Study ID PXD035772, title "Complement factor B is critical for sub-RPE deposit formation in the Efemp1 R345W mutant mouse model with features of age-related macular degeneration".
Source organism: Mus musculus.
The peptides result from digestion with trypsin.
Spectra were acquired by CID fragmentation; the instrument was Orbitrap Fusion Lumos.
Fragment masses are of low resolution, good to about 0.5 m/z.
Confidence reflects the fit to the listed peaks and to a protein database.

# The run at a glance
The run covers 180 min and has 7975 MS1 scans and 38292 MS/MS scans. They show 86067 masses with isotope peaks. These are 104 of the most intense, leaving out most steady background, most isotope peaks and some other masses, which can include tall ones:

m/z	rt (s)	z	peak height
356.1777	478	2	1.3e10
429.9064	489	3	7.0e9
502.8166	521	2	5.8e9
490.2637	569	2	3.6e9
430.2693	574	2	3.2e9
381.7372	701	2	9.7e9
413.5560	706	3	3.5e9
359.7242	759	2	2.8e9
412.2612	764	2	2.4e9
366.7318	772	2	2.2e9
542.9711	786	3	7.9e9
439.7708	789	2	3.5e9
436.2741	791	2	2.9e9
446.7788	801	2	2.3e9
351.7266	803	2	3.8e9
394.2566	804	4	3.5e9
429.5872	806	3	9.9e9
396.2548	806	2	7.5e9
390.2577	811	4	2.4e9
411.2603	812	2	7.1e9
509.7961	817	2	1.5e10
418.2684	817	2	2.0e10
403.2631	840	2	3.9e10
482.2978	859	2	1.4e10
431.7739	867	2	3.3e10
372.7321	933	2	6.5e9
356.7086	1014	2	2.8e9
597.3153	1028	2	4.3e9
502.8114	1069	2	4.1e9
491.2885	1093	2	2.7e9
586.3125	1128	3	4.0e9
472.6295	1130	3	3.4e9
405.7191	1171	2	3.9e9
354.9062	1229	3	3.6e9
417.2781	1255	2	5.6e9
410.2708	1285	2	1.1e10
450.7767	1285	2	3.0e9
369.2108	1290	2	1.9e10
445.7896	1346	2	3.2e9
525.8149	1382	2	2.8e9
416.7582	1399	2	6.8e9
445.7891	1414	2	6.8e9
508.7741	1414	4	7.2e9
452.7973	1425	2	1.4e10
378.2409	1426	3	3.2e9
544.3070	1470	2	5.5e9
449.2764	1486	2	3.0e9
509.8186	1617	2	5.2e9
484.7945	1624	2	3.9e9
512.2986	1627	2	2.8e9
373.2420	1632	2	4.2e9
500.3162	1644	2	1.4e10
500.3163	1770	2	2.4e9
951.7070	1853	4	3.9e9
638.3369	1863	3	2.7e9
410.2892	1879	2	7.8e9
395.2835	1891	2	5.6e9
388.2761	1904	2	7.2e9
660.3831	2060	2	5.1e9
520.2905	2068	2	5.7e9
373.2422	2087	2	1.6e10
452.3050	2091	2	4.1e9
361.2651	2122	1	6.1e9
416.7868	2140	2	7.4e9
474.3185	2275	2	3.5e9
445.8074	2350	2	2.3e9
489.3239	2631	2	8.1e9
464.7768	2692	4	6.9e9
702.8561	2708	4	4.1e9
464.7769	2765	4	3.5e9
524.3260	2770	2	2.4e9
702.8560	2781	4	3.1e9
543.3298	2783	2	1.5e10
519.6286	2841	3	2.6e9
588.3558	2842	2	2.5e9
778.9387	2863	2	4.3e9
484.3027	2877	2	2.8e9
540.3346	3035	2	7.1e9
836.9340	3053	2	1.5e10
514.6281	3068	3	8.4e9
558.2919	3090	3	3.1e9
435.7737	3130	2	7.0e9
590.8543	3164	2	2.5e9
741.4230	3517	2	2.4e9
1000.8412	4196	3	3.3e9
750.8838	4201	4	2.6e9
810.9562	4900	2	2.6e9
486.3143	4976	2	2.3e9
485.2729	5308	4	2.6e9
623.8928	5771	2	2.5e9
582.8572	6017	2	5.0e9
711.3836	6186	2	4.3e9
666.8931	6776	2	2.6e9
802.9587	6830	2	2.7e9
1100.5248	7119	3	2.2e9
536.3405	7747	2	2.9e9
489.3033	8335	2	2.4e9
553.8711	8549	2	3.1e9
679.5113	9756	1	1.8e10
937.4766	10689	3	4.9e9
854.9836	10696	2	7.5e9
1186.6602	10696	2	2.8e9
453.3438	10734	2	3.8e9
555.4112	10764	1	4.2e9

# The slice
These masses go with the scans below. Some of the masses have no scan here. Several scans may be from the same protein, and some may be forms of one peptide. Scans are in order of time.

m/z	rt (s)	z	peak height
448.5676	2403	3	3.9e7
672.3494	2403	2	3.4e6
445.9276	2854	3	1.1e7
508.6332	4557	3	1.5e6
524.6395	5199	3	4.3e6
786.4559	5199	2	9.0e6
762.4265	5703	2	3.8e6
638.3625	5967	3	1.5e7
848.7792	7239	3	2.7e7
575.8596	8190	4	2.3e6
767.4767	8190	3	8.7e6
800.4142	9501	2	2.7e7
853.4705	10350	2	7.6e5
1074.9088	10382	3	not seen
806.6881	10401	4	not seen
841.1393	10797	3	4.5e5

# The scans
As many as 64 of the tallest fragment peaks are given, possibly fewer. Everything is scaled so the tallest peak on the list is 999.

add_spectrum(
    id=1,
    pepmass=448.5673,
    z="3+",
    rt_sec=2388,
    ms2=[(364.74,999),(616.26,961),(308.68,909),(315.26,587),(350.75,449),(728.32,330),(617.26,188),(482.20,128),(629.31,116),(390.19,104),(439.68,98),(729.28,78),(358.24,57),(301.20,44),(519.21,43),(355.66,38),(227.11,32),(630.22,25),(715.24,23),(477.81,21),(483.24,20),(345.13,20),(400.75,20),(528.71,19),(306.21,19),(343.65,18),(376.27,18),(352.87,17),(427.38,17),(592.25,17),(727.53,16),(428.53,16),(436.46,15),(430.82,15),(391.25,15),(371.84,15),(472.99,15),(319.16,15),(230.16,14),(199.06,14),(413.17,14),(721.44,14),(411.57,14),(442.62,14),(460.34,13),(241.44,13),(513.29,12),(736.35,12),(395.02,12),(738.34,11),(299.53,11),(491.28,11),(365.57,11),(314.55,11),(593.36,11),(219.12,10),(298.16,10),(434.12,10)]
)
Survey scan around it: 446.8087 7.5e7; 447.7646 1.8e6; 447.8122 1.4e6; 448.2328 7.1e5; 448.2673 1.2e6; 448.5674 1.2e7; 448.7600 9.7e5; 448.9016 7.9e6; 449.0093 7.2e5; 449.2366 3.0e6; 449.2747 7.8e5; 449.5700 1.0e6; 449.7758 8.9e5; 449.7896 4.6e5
Assigned peaks: 390.19 is y4 | 519.21 is y5 +E | 616.26 is y6 +P | 308.68 is y6^2 | 715.24 is y7 +V | 358.24 is y7^2 | 345.13 is b1 +[TMT6plex]-N[Deamidated] | 482.20 is b2 +H | 629.31 is b3 +F | 315.26 is b3^2 | 728.32 is b4 +V | 364.74 is b4^2 | 477.81 is b6^2 +PE | 301.20 is y3-H2O | 391.25 is y4 M+1 | 483.24 is b2 M+1 | 617.26 is y6 M+1 | 630.22 is b3 M+1 | 729.28 is b4 M+1
Peptide: [TMT6plex]-N[Deamidated]HFVPEAGSR
Confidence: near certain
From: Collagen alpha-3(VI) chain (Col6a3, E9PWQ3)

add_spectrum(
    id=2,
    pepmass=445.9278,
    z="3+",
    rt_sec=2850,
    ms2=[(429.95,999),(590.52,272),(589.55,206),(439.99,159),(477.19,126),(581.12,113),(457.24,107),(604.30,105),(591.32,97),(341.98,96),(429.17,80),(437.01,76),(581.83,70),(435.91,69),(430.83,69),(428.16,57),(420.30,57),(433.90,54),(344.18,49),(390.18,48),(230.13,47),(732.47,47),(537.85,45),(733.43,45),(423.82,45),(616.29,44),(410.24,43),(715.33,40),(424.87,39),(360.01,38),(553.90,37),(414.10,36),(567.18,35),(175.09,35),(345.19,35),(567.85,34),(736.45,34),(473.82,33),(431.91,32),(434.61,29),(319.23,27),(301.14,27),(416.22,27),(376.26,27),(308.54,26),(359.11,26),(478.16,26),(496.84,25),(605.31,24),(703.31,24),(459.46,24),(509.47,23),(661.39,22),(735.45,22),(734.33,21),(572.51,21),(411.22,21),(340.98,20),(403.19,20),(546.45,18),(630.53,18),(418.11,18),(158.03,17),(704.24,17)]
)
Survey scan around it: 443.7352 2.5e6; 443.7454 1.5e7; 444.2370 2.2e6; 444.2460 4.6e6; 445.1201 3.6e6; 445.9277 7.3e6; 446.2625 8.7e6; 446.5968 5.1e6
Assigned peaks: 175.09 is y1 +R | 319.23 is y3 +GS | 390.18 is y4 +A | 477.19 is y5 +S | 732.47 is y7 +VR | 344.18 is b1 +[TMT6plex]-N | 457.24 is b2 +I | 604.30 is b3 +F | 703.31 is b4 +V | 429.95 is b5^2 +R | 581.12 is b9^2 | 301.14 is y3-H2O | 478.16 is y5 M+1 | 605.31 is b3 M+1
Peptide: [TMT6plex]-NIFVRSAGSR
Confidence: near certain
From: Collagen alpha-3(VI) chain (Col6a3, E9PWQ3)

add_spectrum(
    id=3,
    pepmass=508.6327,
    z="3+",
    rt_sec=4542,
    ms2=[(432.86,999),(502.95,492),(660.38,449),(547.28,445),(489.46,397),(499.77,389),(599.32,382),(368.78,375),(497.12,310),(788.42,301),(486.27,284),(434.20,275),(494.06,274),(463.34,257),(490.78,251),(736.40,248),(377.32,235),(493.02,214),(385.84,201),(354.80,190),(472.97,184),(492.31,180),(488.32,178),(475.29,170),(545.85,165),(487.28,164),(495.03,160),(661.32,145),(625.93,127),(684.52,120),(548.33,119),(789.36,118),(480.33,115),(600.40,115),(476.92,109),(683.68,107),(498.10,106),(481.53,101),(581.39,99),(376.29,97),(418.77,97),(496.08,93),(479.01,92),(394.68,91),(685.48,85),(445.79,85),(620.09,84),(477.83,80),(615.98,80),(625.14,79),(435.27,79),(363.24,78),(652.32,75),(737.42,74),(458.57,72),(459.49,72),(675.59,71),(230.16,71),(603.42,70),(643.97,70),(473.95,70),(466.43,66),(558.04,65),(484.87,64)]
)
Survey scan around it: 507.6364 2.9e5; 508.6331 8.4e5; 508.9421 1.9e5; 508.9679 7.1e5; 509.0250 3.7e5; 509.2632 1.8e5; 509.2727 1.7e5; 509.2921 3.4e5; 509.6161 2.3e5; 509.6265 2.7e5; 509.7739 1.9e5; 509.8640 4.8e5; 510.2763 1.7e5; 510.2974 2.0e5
Assigned peaks: 363.24 is y3 +STR | 434.20 is y4 +A | 547.28 is y5 +L | 660.38 is y6 +I | 788.42 is y7 +Q | 394.68 is y7^2 | 463.34 is y8^2 +H | 486.27 is b2 +[TMT6plex]-QQ | 599.32 is b3 +I | 736.40 is b4 +H | 368.78 is b4^2 | 432.86 is b5^2 +Q | 489.46 is b6^2 +I | 545.85 is b7^2 +L | 675.59 is b10^2 +AST | 615.98 is b9-H2O^2 | 581.39 is b8^2 or b3-H2O | 502.95 is parent-H2O^3 | 435.27 is y4 M+1 | 548.33 is y5 M+1 | 600.40 is b3 M+1 | 661.32 is y6 M+1 | 737.42 is b4 M+1 | 789.36 is y7 M+1
Peptide: [TMT6plex]-QQIHQILASTR
Confidence: near certain
From: Collagen alpha-3(VI) chain (Col6a3, E9PWQ3)

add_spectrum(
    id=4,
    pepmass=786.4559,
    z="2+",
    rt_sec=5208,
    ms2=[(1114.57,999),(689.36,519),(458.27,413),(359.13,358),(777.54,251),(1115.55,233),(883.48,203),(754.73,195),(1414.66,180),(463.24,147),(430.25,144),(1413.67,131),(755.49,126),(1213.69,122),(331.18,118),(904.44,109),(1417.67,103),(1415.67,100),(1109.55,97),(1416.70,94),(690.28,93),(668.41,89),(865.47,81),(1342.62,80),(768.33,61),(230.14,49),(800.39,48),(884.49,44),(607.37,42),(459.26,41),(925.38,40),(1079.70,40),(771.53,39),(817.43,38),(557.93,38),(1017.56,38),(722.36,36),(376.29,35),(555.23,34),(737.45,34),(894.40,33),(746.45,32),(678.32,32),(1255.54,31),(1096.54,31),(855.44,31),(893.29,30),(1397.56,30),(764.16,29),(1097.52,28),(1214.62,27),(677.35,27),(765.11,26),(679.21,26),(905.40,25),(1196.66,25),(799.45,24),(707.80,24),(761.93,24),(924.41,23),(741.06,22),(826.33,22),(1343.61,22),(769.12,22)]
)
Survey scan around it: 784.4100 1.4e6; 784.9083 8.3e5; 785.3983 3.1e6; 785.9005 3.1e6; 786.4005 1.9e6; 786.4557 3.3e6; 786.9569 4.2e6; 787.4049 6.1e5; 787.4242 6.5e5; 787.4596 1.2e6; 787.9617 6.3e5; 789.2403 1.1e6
Assigned peaks: 376.29 is y1 +K[TMT6plex] | 463.24 is y2 +S | 689.36 is y4 +PE | 817.43 is y5 +Q | 904.44 is y6 +S | 1017.56 is y7 +L | 1114.57 is y8 +P | 557.93 is y8^2 | 1213.69 is y9 +V | 607.37 is y9^2 | 359.13 is b1 +[TMT6plex]-E | 458.27 is b2 +V | 555.23 is b3 +P | 668.41 is b4 +L | 883.48 is b6 +SQ | 1109.55 is b8 +PE | 799.45 is y5-H2O | 800.39 is y5-NH3 | 1096.54 is y8-H2O | 737.45 is b5-H2O | 865.47 is b6-H2O | 331.18 is a1 | 430.25 is a2 | 855.44 is a6 | 777.54 is parent-H2O^2 | 459.26 is b2 M+1 | 690.28 is y4 M+1 | 884.49 is b6 M+1 | 905.40 is y6 M+1 | 1115.55 is y8 M+1 | 1214.62 is y9 M+1
Peptide: [TMT6plex]-EVPLSQPESK[TMT6plex]
Confidence: near certain
From: Collagen alpha-3(VI) chain (Col6a3, E9PWQ3)

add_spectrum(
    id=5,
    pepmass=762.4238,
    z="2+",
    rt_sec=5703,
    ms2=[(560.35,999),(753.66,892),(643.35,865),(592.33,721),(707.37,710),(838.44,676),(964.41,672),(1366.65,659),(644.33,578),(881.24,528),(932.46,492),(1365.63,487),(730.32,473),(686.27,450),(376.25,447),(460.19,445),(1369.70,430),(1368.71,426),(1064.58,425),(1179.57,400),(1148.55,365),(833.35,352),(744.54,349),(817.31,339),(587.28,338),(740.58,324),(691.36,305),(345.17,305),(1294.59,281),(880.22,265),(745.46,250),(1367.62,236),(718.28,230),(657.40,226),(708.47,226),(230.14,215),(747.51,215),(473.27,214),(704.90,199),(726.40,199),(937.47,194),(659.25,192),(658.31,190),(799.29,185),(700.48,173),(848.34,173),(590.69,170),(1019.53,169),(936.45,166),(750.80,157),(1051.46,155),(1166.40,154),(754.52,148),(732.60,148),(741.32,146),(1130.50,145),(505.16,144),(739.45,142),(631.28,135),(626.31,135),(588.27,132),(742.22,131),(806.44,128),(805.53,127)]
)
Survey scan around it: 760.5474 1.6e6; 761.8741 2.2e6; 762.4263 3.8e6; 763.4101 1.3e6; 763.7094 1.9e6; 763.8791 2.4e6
Assigned peaks: 376.25 is y1 +K[TMT6plex] | 505.16 is y2 +Q[Deamidated] | 592.33 is y3 +S | 691.36 is y4 +V | 838.44 is y5 +F | 937.47 is y6 +V | 1051.46 is y7 +N | 1179.57 is y8 +Q | 345.17 is b1 +[TMT6plex]-D | 473.27 is b2 +Q | 587.28 is b3 +N | 686.27 is b4 +V | 833.35 is b5 +F | 932.46 is b6 +V | 1019.53 is b7 +S | 1148.55 is b8 +Q[Deamidated] | 1130.50 is b8-H2O | 753.66 is parent-H2O^2 | 588.27 is b3 M+1
Peptide: [TMT6plex]-DQNVFVSQ[Deamidated]K[TMT6plex]
Confidence: near certain
From: Collagen alpha-3(VI) chain (Col6a3, E9PWQ3)

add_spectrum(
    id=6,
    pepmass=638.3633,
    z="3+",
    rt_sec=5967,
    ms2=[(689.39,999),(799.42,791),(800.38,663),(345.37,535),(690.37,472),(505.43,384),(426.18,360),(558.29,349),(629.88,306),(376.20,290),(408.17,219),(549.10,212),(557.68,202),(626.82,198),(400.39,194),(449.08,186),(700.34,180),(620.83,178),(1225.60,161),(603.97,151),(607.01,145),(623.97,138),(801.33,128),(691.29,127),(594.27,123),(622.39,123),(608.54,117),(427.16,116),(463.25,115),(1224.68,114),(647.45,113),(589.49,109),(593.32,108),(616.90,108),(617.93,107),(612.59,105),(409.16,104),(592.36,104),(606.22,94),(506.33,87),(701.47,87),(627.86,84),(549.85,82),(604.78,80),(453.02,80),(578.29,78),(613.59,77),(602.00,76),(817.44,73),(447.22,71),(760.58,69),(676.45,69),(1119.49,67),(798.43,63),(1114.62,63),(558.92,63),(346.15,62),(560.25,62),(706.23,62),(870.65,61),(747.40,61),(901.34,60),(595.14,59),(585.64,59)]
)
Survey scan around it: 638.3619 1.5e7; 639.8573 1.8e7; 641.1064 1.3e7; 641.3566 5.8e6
Against scan 4, the neutral mass is about 341.17 Da heavier. The peaks in common include scan 4's y1, y2, y4, y5, y8 and y8^2. Shifted by that mass: that scan's b1 to 700.34 (b5 here), b2 to 799.42 (b6 here), b6 to 1224.68 (b10 here).
Assigned peaks: 376.20 is y1 +K[TMT6plex] | 463.25 is y2 +S | 592.36 is y3 +E | 689.39 is y4 +P | 345.37 is y4^2 | 817.44 is y5 +Q | 1114.62 is y8 +PLS | 558.29 is y8^2 | 700.34 is b5 | 799.42 is b6 +V | 449.08 is b7^2 +P | 505.43 is b8^2 +L | 1224.68 is b10 +SQ | 603.97 is b10-H2O^2 | 760.58 is b13-H2O^2 | 549.10 is b9^2 or y8-H2O^2 | 690.37 is y4 M+1 | 701.47 is b5 M+1
Peptide: [TMT6plex]-GGVQEVPLSQPESK[TMT6plex]
Confidence: near certain
From: Collagen alpha-3(VI) chain (Col6a3, E9PWQ3)

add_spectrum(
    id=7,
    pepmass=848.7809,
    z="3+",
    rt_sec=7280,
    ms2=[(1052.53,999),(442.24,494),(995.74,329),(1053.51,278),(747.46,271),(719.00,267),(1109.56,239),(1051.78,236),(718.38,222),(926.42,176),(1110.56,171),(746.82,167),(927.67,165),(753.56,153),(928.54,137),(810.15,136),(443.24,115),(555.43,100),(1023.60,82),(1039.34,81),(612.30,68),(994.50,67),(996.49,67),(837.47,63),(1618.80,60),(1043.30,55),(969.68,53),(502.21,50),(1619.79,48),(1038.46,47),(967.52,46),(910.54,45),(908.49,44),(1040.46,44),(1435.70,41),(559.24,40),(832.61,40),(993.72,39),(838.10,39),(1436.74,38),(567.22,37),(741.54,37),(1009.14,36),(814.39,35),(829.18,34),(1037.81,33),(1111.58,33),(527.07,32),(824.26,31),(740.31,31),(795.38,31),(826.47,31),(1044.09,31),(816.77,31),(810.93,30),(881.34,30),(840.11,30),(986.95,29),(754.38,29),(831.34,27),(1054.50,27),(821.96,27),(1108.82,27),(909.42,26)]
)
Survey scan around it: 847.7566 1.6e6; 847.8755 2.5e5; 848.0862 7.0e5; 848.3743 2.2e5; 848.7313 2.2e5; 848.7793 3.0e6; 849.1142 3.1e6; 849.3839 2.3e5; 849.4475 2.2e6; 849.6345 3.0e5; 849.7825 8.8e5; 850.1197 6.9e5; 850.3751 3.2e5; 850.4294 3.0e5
Assigned peaks: 442.24 is y4 | 612.30 is y6 +GI | 740.31 is y7 +Q | 926.42 is y9 +GE | 1039.34 is y10 +I | 1435.70 is y14 | 718.38 is y14^2 | 746.82 is y15^2 +G | 993.72 is y20^2 | 502.21 is b3 +[TMT6plex]-GSQ | 559.24 is b4 +G | 826.47 is b7 +PP[Oxidation]G | 1052.53 is b9 +P[Oxidation]I | 1109.56 is b10 +G | 753.56 is b14^2 | 1618.80 is b15 +I | 810.15 is b15^2 | 995.74 is b19^2 | 1051.78 is b20^2 +I | 908.49 is y9-H2O | 555.43 is y5 or b10^2 | 443.24 is y4 M+1 | 1040.46 is y10 M+1 | 1053.51 is b9 M+1 | 1110.56 is b10 M+1 | 1436.74 is y14 M+1 | 1619.79 is b15 M+1
Peptide: [TMT6plex]-GSQGPP[Oxidation]GP[Oxidation]IGP[Oxidation]P[Oxidation]GLIGEQGIP[Oxidation]GPR
Confidence: long shot
Other contenders: [TMT6plex]-GSQGP[Oxidation]P[Oxidation]GPIGP[Oxidation]P[Oxidation]GLIGEQGIP[Oxidation]GPR (long shot)
The fragments leave the site open.
From: Collagen alpha-3(VI) chain (Col6a3, E9PWQ3), if the peptide is right

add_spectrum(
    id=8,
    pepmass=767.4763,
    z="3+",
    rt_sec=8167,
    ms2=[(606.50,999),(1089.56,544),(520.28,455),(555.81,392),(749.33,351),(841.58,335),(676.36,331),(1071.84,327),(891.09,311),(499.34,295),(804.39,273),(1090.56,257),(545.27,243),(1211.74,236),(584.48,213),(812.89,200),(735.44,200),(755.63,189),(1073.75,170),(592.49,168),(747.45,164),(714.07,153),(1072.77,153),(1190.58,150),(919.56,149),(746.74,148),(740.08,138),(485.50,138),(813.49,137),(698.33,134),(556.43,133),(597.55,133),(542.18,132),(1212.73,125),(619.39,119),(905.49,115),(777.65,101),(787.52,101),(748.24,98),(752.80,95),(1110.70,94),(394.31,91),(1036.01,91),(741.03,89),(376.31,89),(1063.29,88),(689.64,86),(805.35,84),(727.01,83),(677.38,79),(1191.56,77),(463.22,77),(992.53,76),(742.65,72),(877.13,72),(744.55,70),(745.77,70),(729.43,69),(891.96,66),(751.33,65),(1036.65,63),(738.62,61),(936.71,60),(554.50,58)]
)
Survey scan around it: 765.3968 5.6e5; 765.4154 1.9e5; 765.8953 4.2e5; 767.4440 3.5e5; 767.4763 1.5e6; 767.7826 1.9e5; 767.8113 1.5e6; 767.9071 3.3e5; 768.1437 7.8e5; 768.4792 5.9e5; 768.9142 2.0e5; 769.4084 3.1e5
Assigned peaks: 376.31 is y1 +K[TMT6plex] | 463.22 is y2 +S | 520.28 is y3 +G | 619.39 is y4 +V | 676.36 is y5 +G | 747.45 is y6 +A | 804.39 is y7 +G | 905.49 is y8 +T | 1089.56 is y10 +PS | 545.27 is y10^2 | 1190.58 is y11 +T | 787.52 is b3 +[TMT6plex]-SLK[TMT6plex] | 394.31 is b3^2 | 499.34 is b5^2 +PI | 1110.70 is b6 +L | 555.81 is b6^2 | 1211.74 is b7 +T | 606.50 is b7^2 | 698.33 is b9^2 +PS | 749.33 is b10^2 +T | 777.65 is b11^2 +G | 812.89 is b12^2 +A | 841.58 is b13^2 +G | 891.09 is b14^2 +V | 919.56 is b15^2 +G | 729.43 is y6-H2O | 689.64 is b9-H2O^2 | 740.08 is b10-H2O^2 | 677.38 is y5 M+1 | 805.35 is y7 M+1 | 1090.56 is y10 M+1 | 1191.56 is y11 M+1 | 1212.73 is b7 M+1
Peptide: [TMT6plex]-SLK[TMT6plex]PILTPSTGAGVGSK[TMT6plex]
Confidence: near certain
From: Collagen alpha-3(VI) chain (Col6a3, E9PWQ3)

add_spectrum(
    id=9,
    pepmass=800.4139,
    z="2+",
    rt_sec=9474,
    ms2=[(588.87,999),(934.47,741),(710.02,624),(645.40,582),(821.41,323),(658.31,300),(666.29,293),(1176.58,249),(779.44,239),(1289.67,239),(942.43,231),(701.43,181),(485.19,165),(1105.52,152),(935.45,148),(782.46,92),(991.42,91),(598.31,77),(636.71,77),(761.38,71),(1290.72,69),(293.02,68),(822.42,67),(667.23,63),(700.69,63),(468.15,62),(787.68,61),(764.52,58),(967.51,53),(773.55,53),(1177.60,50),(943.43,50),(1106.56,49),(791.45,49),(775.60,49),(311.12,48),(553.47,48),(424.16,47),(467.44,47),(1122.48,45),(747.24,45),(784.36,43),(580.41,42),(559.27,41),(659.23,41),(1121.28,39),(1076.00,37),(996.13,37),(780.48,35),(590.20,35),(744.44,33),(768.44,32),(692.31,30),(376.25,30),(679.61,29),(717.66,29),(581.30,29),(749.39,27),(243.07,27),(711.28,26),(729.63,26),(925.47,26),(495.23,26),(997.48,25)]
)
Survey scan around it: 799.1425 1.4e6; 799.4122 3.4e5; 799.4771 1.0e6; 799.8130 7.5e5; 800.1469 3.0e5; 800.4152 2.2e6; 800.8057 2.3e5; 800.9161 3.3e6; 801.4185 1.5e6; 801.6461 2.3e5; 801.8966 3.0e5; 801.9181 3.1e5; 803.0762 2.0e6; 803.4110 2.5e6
Assigned peaks: 311.12 is y2 +EY | 424.16 is y3 +L | 495.23 is y4 +A | 666.29 is y6 +GN | 779.44 is y7 +I | 942.43 is y8 +Y | 559.27 is b4 | 658.31 is b5 +V | 821.41 is b6 +Y | 934.47 is b7 +I | 991.42 is b8 +G | 1105.52 is b9 +N | 1176.58 is b10 +A | 1289.67 is b11 +L | 293.02 is y2-H2O | 761.38 is y7-H2O | 925.47 is y8-NH3 | 791.45 is parent-H2O^2 | 659.23 is b5 M+1 | 667.23 is y6 M+1 | 780.48 is y7 M+1 | 822.42 is b6 M+1 | 935.45 is b7 M+1 | 943.43 is y8 M+1 | 1106.56 is b9 M+1 | 1177.60 is b10 M+1 | 1290.72 is b11 M+1
Peptide: [TMT6plex]-GGSQVYIGNALEY
Confidence: near certain
From: Collagen alpha-3(VI) chain (Col6a3, E9PWQ3)

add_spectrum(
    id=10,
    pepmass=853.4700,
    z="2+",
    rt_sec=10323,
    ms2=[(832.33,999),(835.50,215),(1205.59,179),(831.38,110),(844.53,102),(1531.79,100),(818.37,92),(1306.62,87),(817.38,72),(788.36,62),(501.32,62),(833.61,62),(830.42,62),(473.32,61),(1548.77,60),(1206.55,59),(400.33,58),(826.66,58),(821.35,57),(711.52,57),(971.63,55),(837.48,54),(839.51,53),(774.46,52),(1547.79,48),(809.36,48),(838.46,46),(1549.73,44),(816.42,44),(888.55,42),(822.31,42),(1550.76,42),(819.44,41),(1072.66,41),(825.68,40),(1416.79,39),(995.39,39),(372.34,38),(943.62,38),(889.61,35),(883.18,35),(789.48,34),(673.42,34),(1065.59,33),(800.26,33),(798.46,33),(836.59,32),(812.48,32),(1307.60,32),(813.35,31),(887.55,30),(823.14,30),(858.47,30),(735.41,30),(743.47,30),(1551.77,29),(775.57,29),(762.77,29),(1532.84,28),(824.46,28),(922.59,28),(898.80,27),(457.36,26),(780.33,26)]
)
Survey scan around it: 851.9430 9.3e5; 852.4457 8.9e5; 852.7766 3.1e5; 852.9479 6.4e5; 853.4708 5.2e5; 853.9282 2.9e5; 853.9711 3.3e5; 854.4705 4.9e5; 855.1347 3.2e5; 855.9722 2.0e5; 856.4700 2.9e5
Assigned peaks: 735.41 is y6 | 995.39 is y8 +FL | 1205.59 is y10 +PL | 1306.62 is y11 +T | 400.33 is b2 +[TMT6plex]-GI | 501.32 is b3 +T | 711.52 is b5 +PL | 858.47 is b6 +F | 971.63 is b7 +L | 1072.66 is b8 +T | 1416.79 is b11 +SQE | 1531.79 is b12 +D | 830.42 is y7-H2O | 831.38 is y7-NH3 | 372.34 is a2 | 473.32 is a3 | 943.62 is a7 | 844.53 is parent-H2O^2 | 1206.55 is y10 M+1 | 1307.60 is y11 M+1 | 1532.84 is b12 M+1
Peptide: [TMT6plex]-GITPLFLTSQEDR
Confidence: near certain
From: Collagen alpha-3(VI) chain (Col6a3, E9PWQ3)

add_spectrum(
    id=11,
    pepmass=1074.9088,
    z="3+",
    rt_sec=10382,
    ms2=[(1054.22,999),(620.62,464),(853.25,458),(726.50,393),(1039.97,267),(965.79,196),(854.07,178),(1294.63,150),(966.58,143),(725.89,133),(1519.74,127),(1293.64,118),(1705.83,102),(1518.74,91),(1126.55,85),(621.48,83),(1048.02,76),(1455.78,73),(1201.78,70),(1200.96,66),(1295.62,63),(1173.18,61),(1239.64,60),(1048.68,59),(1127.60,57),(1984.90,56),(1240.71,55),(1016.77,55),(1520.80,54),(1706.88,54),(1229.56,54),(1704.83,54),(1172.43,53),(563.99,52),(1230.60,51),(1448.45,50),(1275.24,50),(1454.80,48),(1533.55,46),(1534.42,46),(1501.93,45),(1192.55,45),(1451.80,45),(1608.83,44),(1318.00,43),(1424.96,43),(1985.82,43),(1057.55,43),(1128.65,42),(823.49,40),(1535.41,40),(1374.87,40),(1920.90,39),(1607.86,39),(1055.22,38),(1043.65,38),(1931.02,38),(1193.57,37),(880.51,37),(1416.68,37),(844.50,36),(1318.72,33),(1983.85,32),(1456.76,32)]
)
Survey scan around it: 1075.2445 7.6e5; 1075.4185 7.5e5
Assigned peaks: 1126.55 is y8 | 563.99 is y8^2 | 1239.64 is y9 +L | 620.62 is y9^2 | 1607.86 is y13 | 1704.83 is y14 +P | 853.25 is y14^2 | 823.49 is b5 | 880.51 is b6 +G | 1192.55 is b10 | 1293.64 is b11 +T | 1518.74 is b13 +PQ | 1983.85 is b18 | 1039.97 is b19-H2O^2 | 965.79 is y16^2 or y26^3 | 1127.60 is y8 M+1 | 1193.57 is b10 M+1 | 1240.71 is y9 M+1 | 1608.83 is y13 M+1
Peptide: [TMT6plex]-VM[Oxidation]LSFGPSGATPQPPGVDLPSPSRPEK[TMT6plex]
Confidence: very likely
From: Collagen alpha-3(VI) chain (Col6a3, E9PWQ3)

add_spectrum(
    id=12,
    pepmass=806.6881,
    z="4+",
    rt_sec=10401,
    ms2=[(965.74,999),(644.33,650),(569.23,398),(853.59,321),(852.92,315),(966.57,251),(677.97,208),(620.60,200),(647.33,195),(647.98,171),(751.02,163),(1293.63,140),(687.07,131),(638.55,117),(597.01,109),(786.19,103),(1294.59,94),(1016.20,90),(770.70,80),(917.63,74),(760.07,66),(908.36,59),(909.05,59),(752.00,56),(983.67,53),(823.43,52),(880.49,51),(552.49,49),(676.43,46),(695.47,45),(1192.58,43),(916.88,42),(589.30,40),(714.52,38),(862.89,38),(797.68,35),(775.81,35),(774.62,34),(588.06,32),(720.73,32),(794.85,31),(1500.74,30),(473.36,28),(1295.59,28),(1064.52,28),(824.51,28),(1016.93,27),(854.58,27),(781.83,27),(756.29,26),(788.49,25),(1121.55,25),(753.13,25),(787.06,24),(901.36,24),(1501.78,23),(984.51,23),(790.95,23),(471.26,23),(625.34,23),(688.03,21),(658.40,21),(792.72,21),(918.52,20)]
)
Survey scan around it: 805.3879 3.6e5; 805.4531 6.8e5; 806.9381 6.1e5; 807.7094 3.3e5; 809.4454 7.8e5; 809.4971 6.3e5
Assigned peaks: 620.60 is y9^2 | 852.92 is y14^2 | 569.23 is y14^3 | 644.33 is y16^3 +PQ | 1016.20 is y17^2 +T | 589.30 is b3 +[TMT6plex]-VM[Oxidation]L | 676.43 is b4 +S | 823.43 is b5 +F | 880.49 is b6 +G | 1064.52 is b8 +PS | 1121.55 is b9 +G | 1192.58 is b10 +A | 597.01 is b10^2 | 1293.63 is b11 +T | 647.33 is b11^2 | 760.07 is b13^2 +PQ | 658.40 is b4-H2O | 1500.74 is b13-H2O | 751.02 is b13-H2O^2 | 677.97 is y17^3 or y10^2 | 965.74 is y16^2 or y26^3 | 824.51 is b5 M+1 | 1294.59 is b11 M+1
Peptide: [TMT6plex]-VM[Oxidation]LSFGPSGATPQPPGVDLPSPSRPEK[TMT6plex] at M+1
Confidence: near certain
From: Collagen alpha-3(VI) chain (Col6a3, E9PWQ3)

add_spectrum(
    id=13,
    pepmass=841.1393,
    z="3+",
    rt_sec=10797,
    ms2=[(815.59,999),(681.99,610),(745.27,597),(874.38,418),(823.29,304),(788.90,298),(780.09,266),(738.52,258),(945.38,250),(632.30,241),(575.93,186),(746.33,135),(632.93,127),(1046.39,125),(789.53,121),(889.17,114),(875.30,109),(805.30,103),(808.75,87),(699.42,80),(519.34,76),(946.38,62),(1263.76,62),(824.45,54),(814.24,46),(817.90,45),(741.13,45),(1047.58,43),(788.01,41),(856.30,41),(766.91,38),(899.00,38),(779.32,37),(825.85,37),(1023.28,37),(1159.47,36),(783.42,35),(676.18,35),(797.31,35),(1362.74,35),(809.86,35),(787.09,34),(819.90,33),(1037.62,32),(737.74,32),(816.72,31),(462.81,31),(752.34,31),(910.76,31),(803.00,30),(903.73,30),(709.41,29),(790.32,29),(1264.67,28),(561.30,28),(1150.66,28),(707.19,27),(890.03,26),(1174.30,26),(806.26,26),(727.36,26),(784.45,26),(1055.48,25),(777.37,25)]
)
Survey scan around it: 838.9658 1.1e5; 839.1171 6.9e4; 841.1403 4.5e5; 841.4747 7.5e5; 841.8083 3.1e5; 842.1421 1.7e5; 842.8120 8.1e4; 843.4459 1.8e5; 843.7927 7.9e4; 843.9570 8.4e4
Assigned peaks: 561.30 is y5 | 745.27 is y7 +PS | 874.38 is y8 +E | 945.38 is y9 +A | 1046.39 is y10 +T | 1159.47 is y11 +L | 699.42 is b5 | 1037.62 is b8 +PQL | 1150.66 is b9 +L | 575.93 is b9^2 | 1263.76 is b10 +I | 632.30 is b10^2 | 1362.74 is b11 +V | 681.99 is b11^2 | 738.52 is b12^2 +L | 788.90 is b13^2 +T | 889.17 is b15^2 +AE | 1174.30 is b21^2 | 727.36 is y7-H2O | 856.30 is y8-H2O | 780.09 is b13-H2O^2 | 815.59 is b14-H2O^2 | 746.33 is y7 M+1 | 875.30 is y8 M+1 | 946.38 is y9 M+1 | 1047.58 is y10 M+1 | 1264.67 is b10 M+1
Peptide: [TMT6plex]-IAEGVPQLLIVLTAEPSGDDVR
Confidence: very likely
From: Collagen alpha-3(VI) chain (Col6a3, E9PWQ3)

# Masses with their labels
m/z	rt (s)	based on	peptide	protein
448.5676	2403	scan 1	[TMT6plex]-N[Deamidated]HFVPEAGSR	Col6a3
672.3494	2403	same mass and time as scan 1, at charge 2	[TMT6plex]-N[Deamidated]HFVPEAGSR	Col6a3
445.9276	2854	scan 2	[TMT6plex]-NIFVRSAGSR	Col6a3
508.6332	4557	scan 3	[TMT6plex]-QQIHQILASTR	Col6a3
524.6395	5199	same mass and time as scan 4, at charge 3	[TMT6plex]-EVPLSQPESK[TMT6plex]	Col6a3
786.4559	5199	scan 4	[TMT6plex]-EVPLSQPESK[TMT6plex]	Col6a3
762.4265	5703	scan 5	[TMT6plex]-DQNVFVSQ[Deamidated]K[TMT6plex]	Col6a3
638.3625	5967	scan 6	[TMT6plex]-GGVQEVPLSQPESK[TMT6plex]	Col6a3
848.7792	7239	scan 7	[TMT6plex]-GSQGPP[Oxidation]GP[Oxidation]IGP[Oxidation]P[Oxidation]GLIGEQGIP[Oxidation]GPR (only a guess)	Col6a3, if the peptide is right
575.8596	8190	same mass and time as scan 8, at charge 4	[TMT6plex]-SLK[TMT6plex]PILTPSTGAGVGSK[TMT6plex]	Col6a3
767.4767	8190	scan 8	[TMT6plex]-SLK[TMT6plex]PILTPSTGAGVGSK[TMT6plex]	Col6a3
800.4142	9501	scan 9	[TMT6plex]-GGSQVYIGNALEY	Col6a3
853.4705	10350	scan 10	[TMT6plex]-GITPLFLTSQEDR	Col6a3
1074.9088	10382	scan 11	[TMT6plex]-VM[Oxidation]LSFGPSGATPQPPGVDLPSPSRPEK[TMT6plex]	Col6a3
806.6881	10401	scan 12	[TMT6plex]-VM[Oxidation]LSFGPSGATPQPPGVDLPSPSRPEK[TMT6plex] at M+1	Col6a3
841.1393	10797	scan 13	[TMT6plex]-IAEGVPQLLIVLTAEPSGDDVR	Col6a3

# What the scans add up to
- Scans 1, 2, 3, 4, 5, 6, 8, 9, 10, 11, 12 and 13: 11 peptides of Collagen alpha-3(VI) chain (Col6a3, E9PWQ3). These scans cover residues 821-834, 925-934, 1125-1146, 1212-1228, 1303-1315, 1411-1421, 1606-1632, 1726-1735, 1845-1853 and 2534-2546 of its 3284 residues. Scan 7 may belong here too.